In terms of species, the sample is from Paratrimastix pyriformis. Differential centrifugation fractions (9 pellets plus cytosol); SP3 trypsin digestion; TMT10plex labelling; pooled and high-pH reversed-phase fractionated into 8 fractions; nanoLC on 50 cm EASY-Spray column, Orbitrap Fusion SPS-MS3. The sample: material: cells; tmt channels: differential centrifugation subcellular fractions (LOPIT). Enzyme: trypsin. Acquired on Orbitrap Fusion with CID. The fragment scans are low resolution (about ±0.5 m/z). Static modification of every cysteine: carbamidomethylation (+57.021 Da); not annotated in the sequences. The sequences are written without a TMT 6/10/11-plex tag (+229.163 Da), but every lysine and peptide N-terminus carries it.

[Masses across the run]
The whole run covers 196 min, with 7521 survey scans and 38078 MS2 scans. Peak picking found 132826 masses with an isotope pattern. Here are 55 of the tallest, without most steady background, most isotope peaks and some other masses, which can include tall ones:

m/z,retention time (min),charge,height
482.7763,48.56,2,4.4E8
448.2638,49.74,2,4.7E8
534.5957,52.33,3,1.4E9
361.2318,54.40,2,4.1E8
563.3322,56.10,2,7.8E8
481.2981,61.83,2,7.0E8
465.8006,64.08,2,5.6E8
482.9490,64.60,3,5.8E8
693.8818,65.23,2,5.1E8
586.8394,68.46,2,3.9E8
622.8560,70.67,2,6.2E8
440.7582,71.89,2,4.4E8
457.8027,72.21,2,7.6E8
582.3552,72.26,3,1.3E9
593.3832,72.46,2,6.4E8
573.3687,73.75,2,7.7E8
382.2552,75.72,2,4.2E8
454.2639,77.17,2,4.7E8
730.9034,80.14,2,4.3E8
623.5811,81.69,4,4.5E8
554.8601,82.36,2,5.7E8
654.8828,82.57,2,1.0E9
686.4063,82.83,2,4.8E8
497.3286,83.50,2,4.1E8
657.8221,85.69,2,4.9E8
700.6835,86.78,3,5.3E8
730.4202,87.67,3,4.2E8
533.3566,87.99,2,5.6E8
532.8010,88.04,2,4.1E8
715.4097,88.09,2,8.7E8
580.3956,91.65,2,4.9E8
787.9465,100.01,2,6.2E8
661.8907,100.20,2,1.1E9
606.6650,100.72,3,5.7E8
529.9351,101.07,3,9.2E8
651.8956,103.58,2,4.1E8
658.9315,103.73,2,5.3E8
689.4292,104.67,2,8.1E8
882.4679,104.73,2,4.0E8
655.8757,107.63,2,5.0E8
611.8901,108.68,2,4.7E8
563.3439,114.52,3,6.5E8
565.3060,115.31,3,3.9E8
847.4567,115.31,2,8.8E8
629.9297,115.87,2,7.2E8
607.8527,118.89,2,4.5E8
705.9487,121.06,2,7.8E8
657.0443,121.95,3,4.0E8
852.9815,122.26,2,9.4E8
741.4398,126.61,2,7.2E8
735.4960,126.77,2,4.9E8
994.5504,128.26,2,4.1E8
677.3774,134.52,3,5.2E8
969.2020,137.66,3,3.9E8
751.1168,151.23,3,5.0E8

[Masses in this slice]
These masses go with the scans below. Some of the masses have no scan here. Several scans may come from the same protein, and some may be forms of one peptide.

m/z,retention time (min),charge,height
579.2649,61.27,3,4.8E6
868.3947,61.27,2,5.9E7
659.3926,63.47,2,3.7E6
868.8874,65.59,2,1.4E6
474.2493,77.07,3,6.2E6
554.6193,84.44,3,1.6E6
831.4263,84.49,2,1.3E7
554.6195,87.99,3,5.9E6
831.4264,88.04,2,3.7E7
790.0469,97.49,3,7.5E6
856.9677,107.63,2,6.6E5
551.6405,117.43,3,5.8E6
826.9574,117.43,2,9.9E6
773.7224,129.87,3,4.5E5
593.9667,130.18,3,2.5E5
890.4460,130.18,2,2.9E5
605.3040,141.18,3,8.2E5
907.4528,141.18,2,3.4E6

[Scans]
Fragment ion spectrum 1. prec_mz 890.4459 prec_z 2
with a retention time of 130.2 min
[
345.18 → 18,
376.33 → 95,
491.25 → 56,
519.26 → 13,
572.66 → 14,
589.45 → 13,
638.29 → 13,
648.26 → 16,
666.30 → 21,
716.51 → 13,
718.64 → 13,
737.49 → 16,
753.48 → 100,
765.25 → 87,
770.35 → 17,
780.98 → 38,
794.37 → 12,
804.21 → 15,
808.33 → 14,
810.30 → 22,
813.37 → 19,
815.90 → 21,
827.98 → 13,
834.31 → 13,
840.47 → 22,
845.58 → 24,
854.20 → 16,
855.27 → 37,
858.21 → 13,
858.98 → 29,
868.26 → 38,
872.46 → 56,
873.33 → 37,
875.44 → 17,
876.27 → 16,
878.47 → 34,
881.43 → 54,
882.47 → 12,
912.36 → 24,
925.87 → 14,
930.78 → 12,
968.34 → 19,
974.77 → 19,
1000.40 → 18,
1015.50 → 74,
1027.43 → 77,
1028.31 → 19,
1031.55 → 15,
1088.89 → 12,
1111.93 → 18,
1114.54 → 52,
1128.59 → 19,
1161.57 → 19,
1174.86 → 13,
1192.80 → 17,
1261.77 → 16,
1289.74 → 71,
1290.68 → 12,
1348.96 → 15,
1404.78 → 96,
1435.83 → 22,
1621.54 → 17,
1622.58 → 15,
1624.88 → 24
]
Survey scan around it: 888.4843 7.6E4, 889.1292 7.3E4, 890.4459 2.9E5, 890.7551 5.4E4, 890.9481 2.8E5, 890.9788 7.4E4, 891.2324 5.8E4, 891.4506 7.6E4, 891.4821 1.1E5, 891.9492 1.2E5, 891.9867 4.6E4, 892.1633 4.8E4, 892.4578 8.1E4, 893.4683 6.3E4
Identified fragments: b1 at 345.18 | y1 at 376.33 | y2 or a3 at 491.25 | b3 at 519.26 | a4 at 638.29 | b4-H2O at 648.26 | b4 at 666.30 | y10++ at 718.64 | y4 at 753.48 | b5 at 765.25 | y5 at 868.26 | p-H2O++ at 881.43 | b6 at 912.36 | y6 at 1015.50 | b7 at 1027.43 | b7 13C at 1028.31 | y7 at 1114.54 | y8 at 1261.77 | b9 at 1289.74 | b9 13C at 1290.68 | b10 at 1404.78 | y10 at 1435.83
Ranked matches:
1. DSSFVFDFDDK 99%
Protein: Nucleic acid binding protein (PAPYR_5400, A0ABQ8UKV9)

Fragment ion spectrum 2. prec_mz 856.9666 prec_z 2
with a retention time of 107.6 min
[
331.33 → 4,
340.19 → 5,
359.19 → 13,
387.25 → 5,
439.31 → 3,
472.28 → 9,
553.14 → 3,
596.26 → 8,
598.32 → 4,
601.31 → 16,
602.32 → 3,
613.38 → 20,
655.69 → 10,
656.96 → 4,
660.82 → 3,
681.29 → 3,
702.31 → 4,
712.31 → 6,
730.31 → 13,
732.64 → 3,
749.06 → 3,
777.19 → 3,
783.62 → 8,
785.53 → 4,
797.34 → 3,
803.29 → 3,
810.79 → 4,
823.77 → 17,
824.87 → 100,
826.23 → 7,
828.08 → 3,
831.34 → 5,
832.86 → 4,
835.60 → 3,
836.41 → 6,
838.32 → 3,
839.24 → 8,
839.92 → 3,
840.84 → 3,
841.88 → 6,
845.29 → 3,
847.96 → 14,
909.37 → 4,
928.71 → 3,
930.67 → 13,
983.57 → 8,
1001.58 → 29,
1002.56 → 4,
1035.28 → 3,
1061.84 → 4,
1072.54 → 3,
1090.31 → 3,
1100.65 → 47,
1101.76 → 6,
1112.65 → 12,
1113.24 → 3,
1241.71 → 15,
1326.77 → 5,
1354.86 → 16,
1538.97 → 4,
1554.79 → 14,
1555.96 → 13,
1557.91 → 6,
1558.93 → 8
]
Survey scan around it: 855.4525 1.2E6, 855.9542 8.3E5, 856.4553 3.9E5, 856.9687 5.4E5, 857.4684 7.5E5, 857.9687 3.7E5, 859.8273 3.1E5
Identified fragments: a1 at 331.33 | b1 at 359.19 | y3 at 387.25 | b2 at 472.28 | y5-NH3 at 596.26 | b3 at 601.31 | b3 13C at 602.32 | y5 at 613.38 | a4 at 702.31 | b4 at 730.31 | y7 at 783.62 | a5 at 831.34 | y8-H2O at 836.41 | p-H2O++ at 847.96 | b6 at 930.67 | y9 at 983.57 | b7 at 1001.58 | b7 13C at 1002.56 | b8 at 1100.65 | b8 13C at 1101.76 | y10 at 1112.65 | y11 at 1241.71 | b10 at 1326.77 | y12 at 1354.86 | b12 at 1538.97
Ranked matches:
1. ELQ[Deamidated]EEAAVPELVR 99%
Protein: 4-alpha-glucanotransferase (PAPYR_1866, A0ABQ8UTR8)

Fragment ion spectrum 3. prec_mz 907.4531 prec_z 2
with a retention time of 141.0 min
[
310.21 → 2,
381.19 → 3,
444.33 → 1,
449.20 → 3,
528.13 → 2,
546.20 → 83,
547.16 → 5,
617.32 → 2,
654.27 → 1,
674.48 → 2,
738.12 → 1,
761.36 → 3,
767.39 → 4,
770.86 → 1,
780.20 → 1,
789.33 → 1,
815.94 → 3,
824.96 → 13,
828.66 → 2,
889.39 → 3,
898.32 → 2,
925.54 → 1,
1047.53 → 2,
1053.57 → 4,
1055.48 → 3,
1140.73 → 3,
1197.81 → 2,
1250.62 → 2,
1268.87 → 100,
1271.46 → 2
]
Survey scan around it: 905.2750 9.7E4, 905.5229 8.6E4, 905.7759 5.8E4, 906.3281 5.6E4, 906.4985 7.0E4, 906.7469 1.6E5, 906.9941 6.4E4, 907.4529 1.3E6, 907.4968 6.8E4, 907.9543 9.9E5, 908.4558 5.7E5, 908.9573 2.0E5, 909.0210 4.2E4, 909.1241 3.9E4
Identified fragments: y4 at 449.20 | y5-H2O at 528.13 | y5 at 546.20 | y5 13C at 547.16 | y6 at 617.32 | y7 at 674.48 | y8 at 761.36 | b4 at 767.39 | y9 at 889.39 | b6 at 925.54 | b7 at 1053.57 | b8 at 1140.73 | b9 at 1197.81 | b10-H2O at 1250.62 | b10 at 1268.87
Ranked matches:
1. YFNIGTQSGAPPDAF 99%
Protein: 4-alpha-glucanotransferase (PAPYR_1866, A0ABQ8UTR8)

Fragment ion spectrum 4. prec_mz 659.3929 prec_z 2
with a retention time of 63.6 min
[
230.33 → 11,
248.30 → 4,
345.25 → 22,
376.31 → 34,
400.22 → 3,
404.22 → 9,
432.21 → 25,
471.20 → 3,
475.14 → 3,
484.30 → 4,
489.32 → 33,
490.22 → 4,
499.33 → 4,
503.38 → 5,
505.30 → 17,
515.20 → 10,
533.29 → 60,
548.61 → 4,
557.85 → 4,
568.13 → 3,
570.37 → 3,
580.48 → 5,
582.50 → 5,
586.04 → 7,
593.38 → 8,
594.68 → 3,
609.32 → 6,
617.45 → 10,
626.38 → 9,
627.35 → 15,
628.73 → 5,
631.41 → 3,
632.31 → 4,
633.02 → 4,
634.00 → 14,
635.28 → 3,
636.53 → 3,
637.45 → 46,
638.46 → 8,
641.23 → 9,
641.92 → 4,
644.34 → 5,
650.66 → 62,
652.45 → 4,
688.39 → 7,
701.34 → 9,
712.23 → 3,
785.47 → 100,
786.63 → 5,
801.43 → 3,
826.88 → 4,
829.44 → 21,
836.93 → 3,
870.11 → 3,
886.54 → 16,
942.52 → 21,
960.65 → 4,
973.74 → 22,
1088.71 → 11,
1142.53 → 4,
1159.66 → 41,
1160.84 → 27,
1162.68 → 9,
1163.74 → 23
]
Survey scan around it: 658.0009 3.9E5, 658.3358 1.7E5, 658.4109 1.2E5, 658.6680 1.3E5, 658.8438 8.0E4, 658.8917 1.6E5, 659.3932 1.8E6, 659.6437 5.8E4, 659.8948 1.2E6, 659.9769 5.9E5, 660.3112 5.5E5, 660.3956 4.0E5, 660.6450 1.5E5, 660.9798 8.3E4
Identified fragments: b1 at 345.25 | y1 at 376.31 | a2 at 404.22 | b2 at 432.21 | y2 at 489.32 | y2 13C at 490.22 | a3 at 505.30 | b3-H2O at 515.20 | b3 at 533.29 | y3 at 617.45 | p-H2O++ at 650.66 | y4 at 688.39 | b5 at 701.34 | y5 at 785.47 | y5 13C at 786.63 | a6 at 801.43 | b6 at 829.44 | y6 at 886.54 | b7 at 942.52 | y7 at 973.74
Ranked matches:
1. DSTPAQLK 99%
Protein: 4-alpha-glucanotransferase (PAPYR_1866, A0ABQ8UTR8)

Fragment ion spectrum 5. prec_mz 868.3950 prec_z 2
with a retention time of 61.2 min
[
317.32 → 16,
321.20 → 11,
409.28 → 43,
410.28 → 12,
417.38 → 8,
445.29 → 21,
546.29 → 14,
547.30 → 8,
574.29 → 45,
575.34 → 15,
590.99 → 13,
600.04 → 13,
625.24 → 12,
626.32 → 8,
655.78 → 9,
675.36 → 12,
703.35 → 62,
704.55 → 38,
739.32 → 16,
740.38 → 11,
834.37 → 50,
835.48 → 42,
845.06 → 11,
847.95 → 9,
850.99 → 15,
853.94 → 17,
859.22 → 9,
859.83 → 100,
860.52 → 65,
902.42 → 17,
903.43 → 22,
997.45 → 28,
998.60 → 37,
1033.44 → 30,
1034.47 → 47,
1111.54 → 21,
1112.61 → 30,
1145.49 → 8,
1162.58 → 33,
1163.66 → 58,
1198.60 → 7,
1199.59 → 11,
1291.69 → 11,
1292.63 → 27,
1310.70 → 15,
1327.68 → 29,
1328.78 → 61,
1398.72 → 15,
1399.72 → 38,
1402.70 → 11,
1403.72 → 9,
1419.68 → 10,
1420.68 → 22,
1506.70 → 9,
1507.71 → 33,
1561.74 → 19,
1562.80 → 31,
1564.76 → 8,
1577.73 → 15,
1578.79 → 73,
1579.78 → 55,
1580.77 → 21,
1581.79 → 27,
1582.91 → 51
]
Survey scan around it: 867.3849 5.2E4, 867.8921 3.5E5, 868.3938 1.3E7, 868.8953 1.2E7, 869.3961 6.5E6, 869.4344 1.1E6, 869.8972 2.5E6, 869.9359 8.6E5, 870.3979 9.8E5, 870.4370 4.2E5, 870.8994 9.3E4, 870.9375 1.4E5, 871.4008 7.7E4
Identified fragments: b1 at 317.32 | y2-NH3 at 321.20 | y3 at 409.28 | y3 13C at 410.28 | a2 at 417.38 | b2 at 445.29 | a3 at 546.29 | b3 at 574.29 | b3 13C at 575.34 | y5 at 625.24 | a4 at 675.36 | b4 at 703.35 | y6 at 739.32 | b5 at 834.37 | p-H2O++ at 859.83 | y7 at 902.42 | b6 at 997.45 | y8 at 1033.44 | b7 at 1111.54 | y9-NH3 at 1145.49 | y9 at 1162.58 | b8 at 1198.60 | b9 at 1327.68 | b10 at 1398.72 | y11 at 1419.68 | b11 at 1561.74
Ranked matches:
1. SQEEMYNSEAYR 99%
Protein: 4-alpha-glucanotransferase (PAPYR_1866, A0ABQ8UTR8)

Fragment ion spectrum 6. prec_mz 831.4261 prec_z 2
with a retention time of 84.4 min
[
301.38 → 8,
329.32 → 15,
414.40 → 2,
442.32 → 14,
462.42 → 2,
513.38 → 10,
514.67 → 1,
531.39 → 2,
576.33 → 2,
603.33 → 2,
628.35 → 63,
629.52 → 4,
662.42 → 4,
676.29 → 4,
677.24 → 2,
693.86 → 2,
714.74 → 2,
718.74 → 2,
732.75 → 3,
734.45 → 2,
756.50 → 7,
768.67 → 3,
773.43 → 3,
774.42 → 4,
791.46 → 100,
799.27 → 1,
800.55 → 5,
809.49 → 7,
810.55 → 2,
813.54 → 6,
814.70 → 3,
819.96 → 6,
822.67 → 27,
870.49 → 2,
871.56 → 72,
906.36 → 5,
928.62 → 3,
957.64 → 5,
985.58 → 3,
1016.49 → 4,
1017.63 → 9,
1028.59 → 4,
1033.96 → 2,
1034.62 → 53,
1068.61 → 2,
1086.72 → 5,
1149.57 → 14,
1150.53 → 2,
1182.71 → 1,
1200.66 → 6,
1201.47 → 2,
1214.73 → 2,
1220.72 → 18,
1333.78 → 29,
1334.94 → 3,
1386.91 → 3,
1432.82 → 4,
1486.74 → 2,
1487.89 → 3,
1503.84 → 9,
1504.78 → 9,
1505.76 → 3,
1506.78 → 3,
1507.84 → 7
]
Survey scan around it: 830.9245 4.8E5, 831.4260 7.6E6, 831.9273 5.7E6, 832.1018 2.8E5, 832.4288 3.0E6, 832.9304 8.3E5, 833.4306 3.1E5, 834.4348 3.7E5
Identified fragments: a1 at 301.38 | b1 at 329.32 | a2 at 414.40 | b2 at 442.32 | y3 at 462.42 | b3 at 513.38 | y4 at 576.33 | b4 at 628.35 | b4 13C at 629.52 | y6 at 734.45 | b5 at 756.50 | y7-H2O at 773.43 | y7-NH3 at 774.42 | y7 at 791.46 | p-H2O++ at 822.67 | b6 at 871.56 | y8 at 906.36 | b7 at 928.62 | a8 at 957.64 | b8 at 985.58 | y9-H2O at 1016.49 | y9-NH3 at 1017.63 | y9 at 1034.62 | b9-H2O at 1068.61 | b9 at 1086.72 | y10 at 1149.57 | y10 13C at 1150.53 | b10-H2O at 1182.71 | b10 at 1200.66 | b10 13C at 1201.47 | y11 at 1220.72 | y12 at 1333.78 | y12 13C at 1334.94 | b11 at 1386.91 | b12 at 1487.89
Ranked matches:
1. VLADQN[Deamidated]GGTNWTR 99%
Protein: 4-alpha-glucanotransferase (PAPYR_1866, A0ABQ8UTR8)

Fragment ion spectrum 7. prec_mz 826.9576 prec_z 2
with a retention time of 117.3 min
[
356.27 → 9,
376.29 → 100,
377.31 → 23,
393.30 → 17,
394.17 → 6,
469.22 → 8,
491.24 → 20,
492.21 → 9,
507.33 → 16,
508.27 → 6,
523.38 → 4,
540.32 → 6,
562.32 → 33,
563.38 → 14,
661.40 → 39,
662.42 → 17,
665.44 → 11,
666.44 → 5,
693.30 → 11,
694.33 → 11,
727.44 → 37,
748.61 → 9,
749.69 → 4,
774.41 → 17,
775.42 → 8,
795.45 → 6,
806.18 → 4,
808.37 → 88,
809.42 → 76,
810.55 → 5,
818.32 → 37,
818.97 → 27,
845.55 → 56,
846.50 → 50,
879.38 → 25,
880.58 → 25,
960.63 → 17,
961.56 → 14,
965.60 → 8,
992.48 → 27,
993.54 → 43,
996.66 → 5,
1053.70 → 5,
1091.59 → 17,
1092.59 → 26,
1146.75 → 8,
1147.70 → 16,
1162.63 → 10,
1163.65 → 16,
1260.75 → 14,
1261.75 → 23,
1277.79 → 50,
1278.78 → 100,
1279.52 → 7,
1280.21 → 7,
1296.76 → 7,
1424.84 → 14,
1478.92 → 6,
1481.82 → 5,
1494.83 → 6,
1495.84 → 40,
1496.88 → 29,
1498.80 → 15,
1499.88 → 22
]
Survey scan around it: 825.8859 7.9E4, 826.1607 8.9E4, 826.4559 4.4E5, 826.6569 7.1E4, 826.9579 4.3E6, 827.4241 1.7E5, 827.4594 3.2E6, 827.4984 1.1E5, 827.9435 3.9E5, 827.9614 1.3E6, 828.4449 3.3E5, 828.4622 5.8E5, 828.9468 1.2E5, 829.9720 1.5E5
Identified fragments: y1 at 376.29 | y1 13C at 377.31 | b1 at 393.30 | b1 13C at 394.17 | y2 at 491.24 | y2 13C at 492.21 | b2 at 507.33 | b2 13C at 508.27 | y3 at 562.32 | y3 13C at 563.38 | y4 at 661.40 | y4 13C at 662.42 | a3 at 665.44 | b3 at 693.30 | y5 at 774.41 | y5 13C at 775.42 | b4 at 808.37 | p-H2O++ at 818.32 | y6 at 845.55 | b5 at 879.38 | y7 at 960.63 | b6 at 992.48 | b7 at 1091.59 | y8 at 1146.75 | b8 at 1162.63 | y9 at 1260.75 | b9 at 1277.79
Ranked matches:
1. YNWDAIVADK 99%
Protein: 4-alpha-glucanotransferase (PAPYR_1866, A0ABQ8UTR8)

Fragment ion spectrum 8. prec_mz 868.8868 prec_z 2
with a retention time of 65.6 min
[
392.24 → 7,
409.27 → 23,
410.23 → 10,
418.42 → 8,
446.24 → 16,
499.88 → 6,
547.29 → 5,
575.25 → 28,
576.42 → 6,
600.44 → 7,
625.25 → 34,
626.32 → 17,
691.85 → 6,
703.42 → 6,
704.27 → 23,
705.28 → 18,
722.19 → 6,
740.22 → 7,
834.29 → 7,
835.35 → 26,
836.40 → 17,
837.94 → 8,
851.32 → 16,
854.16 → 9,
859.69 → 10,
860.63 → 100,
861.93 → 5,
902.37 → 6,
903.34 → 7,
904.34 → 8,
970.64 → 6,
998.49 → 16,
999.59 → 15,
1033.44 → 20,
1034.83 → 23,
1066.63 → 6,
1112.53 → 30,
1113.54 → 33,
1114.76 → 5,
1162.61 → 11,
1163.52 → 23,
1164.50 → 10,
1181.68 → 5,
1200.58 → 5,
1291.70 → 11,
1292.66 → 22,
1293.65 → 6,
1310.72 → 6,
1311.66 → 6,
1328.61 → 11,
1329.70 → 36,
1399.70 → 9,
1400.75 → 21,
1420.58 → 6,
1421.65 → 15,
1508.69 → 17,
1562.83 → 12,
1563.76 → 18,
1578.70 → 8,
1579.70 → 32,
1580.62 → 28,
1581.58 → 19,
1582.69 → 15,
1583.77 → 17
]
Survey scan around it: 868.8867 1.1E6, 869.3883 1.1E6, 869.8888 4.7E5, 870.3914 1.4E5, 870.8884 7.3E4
Relative to scan 5, the neutral mass is about 0.98 Da heavier. Shared peaks include scan 5's y3, y5, y7, y8 and y9.
Identified fragments: y3-NH3 at 392.24 | y3 at 409.27 | b2 at 446.24 | a3 at 547.29 | b3 at 575.25 | b3 13C at 576.42 | y5 at 625.25 | y5 13C at 626.32 | b4 at 704.27 | b5 at 835.35 | b5 13C at 836.40 | p-H2O++ at 859.69 | y7 at 902.37 | b6 at 998.49 | y8 at 1033.44 | b7 at 1112.53 | y9 at 1162.61 | b9-NH3 at 1311.66 | b9 at 1328.61 | b10 at 1399.70 | y11 at 1420.58
Ranked matches:
1. SQ[Deamidated]EEMYNSEAYR 98%
Protein: 4-alpha-glucanotransferase (PAPYR_1866, A0ABQ8UTR8)

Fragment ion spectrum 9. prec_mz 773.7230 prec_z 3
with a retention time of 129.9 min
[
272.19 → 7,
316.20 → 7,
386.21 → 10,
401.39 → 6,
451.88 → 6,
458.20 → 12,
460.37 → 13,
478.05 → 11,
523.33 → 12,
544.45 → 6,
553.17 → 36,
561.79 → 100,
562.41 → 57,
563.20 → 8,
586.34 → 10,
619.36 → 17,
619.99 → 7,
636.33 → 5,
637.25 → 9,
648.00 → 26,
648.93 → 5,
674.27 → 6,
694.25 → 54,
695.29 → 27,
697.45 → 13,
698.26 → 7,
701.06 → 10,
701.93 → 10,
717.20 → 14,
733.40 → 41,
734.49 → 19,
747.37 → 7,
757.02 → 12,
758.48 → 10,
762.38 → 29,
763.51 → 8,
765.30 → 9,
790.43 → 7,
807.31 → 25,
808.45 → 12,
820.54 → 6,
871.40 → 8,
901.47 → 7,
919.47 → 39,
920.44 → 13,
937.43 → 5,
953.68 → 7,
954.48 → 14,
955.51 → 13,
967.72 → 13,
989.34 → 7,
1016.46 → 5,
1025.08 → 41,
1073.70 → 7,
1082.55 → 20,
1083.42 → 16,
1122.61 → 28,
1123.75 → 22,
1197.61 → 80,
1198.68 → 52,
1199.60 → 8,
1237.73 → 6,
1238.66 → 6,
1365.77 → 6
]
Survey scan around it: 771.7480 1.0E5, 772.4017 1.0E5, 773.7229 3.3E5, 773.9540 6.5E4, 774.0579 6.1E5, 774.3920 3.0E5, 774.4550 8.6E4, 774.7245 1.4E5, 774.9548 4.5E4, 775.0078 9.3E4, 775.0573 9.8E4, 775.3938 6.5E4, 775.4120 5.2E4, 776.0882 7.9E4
Identified fragments: y2 at 272.19 | y3 at 386.21 | b2 at 458.20 | b5++ at 460.37 | y8++ at 478.05 | y4 at 523.33 | y10++ at 561.79 | b3 at 586.34 | y11++ or y5-H2O at 619.36 | y5 at 637.25 | b8++ at 648.00 | b9-H2O++ at 674.27 | y6 at 694.25 | y6 13C at 695.29 | y12++ at 701.06 | b4 at 733.40 | b4 13C at 734.49 | b10++ at 757.02 | y7-NH3 at 790.43 | y7 at 807.31 | y7 13C at 808.45 | b5-H2O at 901.47 | b5 at 919.47 | b5 13C at 920.44 | y8-NH3 at 937.43 | y8 at 954.48 | b14++ at 967.72 | b6 at 1082.55 | b6 13C at 1083.42 | y10 at 1122.61 | y10 13C at 1123.75 | b7 at 1197.61 | b7 13C at 1198.68 | y11 at 1237.73 | y11 13C at 1238.66 | b9 at 1365.77
Ranked matches:
1. IDQFWYDPAFLGNHNPR 99%
Protein: 4-alpha-glucanotransferase (PAPYR_1866, A0ABQ8UTR8)

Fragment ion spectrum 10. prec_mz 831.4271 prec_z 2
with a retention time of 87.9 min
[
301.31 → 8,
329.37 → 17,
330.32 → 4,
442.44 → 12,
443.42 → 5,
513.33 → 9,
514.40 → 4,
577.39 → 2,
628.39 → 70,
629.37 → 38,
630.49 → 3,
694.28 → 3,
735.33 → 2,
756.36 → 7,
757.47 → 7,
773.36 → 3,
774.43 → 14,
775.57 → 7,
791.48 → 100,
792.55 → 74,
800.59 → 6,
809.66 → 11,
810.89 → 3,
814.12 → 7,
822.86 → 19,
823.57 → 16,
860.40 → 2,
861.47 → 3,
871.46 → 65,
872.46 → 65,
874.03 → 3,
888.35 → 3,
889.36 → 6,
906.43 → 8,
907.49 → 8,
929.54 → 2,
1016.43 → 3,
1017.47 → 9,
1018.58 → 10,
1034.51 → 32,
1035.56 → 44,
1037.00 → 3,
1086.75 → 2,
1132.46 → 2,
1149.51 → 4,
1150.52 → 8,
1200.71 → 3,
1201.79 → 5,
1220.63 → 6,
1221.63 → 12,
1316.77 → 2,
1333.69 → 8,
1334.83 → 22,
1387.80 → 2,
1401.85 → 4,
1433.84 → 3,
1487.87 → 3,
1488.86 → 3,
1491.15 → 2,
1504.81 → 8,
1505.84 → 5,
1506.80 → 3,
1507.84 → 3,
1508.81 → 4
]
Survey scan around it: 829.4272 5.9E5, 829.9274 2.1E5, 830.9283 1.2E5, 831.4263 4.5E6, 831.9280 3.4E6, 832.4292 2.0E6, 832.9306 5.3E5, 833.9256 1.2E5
Same precursor as scan 6, but 4 min later. Recurring here: scan 6's b10, b12, y7, y8, y9, y10, y11 and y12.
Identified fragments: a1 at 301.31 | b1 at 329.37 | b2 at 442.44 | b3 at 513.33 | b3 13C at 514.40 | b4 at 628.39 | b4 13C at 629.37 | b5 at 756.36 | y7-H2O at 773.36 | y7-NH3 at 774.43 | y7-NH3 13C at 775.57 | y7 at 791.48 | b6 at 871.46 | y8-H2O at 888.35 | y8-NH3 at 889.36 | y8 at 906.43 | y9-H2O at 1016.43 | y9-NH3 at 1017.47 | y9 at 1034.51 | b9 at 1086.75 | y10-NH3 at 1132.46 | y10 at 1149.51 | b10 at 1200.71 | y11 at 1220.63 | y12-NH3 at 1316.77 | y12 at 1333.69 | b12 at 1487.87 | b12 13C at 1488.86
Ranked matches:
1. VLADQN[Deamidated]GGTNWTR 99%
Protein: 4-alpha-glucanotransferase (PAPYR_1866, A0ABQ8UTR8)

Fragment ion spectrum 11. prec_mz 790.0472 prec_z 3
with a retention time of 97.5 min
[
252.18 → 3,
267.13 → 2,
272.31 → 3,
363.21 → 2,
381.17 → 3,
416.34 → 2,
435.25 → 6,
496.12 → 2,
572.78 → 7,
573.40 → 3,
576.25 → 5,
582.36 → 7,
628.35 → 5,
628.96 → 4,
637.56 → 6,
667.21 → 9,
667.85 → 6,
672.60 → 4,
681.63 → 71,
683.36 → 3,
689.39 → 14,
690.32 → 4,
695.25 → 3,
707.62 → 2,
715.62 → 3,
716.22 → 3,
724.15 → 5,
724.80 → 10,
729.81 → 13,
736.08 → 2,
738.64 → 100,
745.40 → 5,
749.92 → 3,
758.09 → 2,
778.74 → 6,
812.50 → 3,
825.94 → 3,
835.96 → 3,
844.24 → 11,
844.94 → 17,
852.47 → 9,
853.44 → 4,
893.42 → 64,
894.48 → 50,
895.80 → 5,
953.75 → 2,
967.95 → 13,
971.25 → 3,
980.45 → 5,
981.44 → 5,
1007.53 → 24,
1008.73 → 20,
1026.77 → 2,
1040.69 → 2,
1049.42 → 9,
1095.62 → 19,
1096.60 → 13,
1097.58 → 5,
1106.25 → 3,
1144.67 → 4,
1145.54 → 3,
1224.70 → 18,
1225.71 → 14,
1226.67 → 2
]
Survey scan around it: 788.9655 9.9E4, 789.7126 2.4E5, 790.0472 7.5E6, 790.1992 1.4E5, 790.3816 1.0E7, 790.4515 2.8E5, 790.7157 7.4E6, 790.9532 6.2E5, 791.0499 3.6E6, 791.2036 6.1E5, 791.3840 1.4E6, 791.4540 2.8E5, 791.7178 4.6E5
Identified fragments: y2 at 272.31 | b2 at 416.34 | y3 at 435.25 | y9++ at 572.78 | b3 at 576.25 | y4 at 582.36 | y10++ at 637.56 | b9++ at 681.63 | b4 at 689.39 | b4 13C at 690.32 | b10-H2O++ or b10-NH3++ at 729.81 | b10++ at 738.64 | y12-H2O++ at 749.92 | b12++ at 844.24 | b5 at 852.47 | b5 13C at 853.44 | y7 at 893.42 | b14++ or y15-H2O++ at 967.95 | b6 at 980.45 | y8 at 1007.53 | y8 13C at 1008.73 | b15++ at 1049.42 | b7 at 1095.62 | b7 13C at 1096.60 | y9 at 1144.67 | y9 13C at 1145.54 | b8 at 1224.70 | b8 13C at 1225.71
Ranked matches:
1. SVCLYQDEHNPDVFYPR 99%
Protein: 4-alpha-glucanotransferase (PAPYR_1866, A0ABQ8UTR8)

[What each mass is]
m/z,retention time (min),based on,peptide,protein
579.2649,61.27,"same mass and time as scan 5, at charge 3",SQEEMYNSEAYR,4-alpha-glucanotransferase (A0ABQ8UTR8)
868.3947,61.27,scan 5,SQEEMYNSEAYR,4-alpha-glucanotransferase (A0ABQ8UTR8)
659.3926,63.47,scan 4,DSTPAQLK,4-alpha-glucanotransferase (A0ABQ8UTR8)
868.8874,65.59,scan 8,SQ[Deamidated]EEMYNSEAYR,4-alpha-glucanotransferase (A0ABQ8UTR8)
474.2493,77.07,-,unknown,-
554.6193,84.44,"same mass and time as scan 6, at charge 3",VLADQN[Deamidated]GGTNWTR,4-alpha-glucanotransferase (A0ABQ8UTR8)
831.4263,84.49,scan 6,VLADQN[Deamidated]GGTNWTR,4-alpha-glucanotransferase (A0ABQ8UTR8)
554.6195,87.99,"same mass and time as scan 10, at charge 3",VLADQN[Deamidated]GGTNWTR,4-alpha-glucanotransferase (A0ABQ8UTR8)
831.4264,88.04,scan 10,VLADQN[Deamidated]GGTNWTR,4-alpha-glucanotransferase (A0ABQ8UTR8)
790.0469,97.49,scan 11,SVCLYQDEHNPDVFYPR,4-alpha-glucanotransferase (A0ABQ8UTR8)
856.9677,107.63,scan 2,ELQ[Deamidated]EEAAVPELVR,4-alpha-glucanotransferase (A0ABQ8UTR8)
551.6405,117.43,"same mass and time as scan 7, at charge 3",YNWDAIVADK,4-alpha-glucanotransferase (A0ABQ8UTR8)
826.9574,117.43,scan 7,YNWDAIVADK,4-alpha-glucanotransferase (A0ABQ8UTR8)
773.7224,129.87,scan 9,IDQFWYDPAFLGNHNPR,4-alpha-glucanotransferase (A0ABQ8UTR8)
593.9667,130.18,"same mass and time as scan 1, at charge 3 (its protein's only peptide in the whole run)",DSSFVFDFDDK,Nucleic acid binding protein (A0ABQ8UKV9) (rests on one peptide)
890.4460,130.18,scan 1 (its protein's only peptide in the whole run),DSSFVFDFDDK,Nucleic acid binding protein (A0ABQ8UKV9) (rests on one peptide)
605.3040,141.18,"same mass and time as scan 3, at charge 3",YFNIGTQSGAPPDAF,4-alpha-glucanotransferase (A0ABQ8UTR8)
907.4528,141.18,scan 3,YFNIGTQSGAPPDAF,4-alpha-glucanotransferase (A0ABQ8UTR8)

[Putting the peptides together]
- Scans 2, 3, 4, 5, 6, 7, 8, 9, 10 and 11: 8 peptides of 4-alpha-glucanotransferase (PAPYR_1866, A0ABQ8UTR8). These scans cover residues 483-495, 499-511, 573-587, 599-608, 735-742, 757-773, 901-912 and 918-934 of its 1027 residues.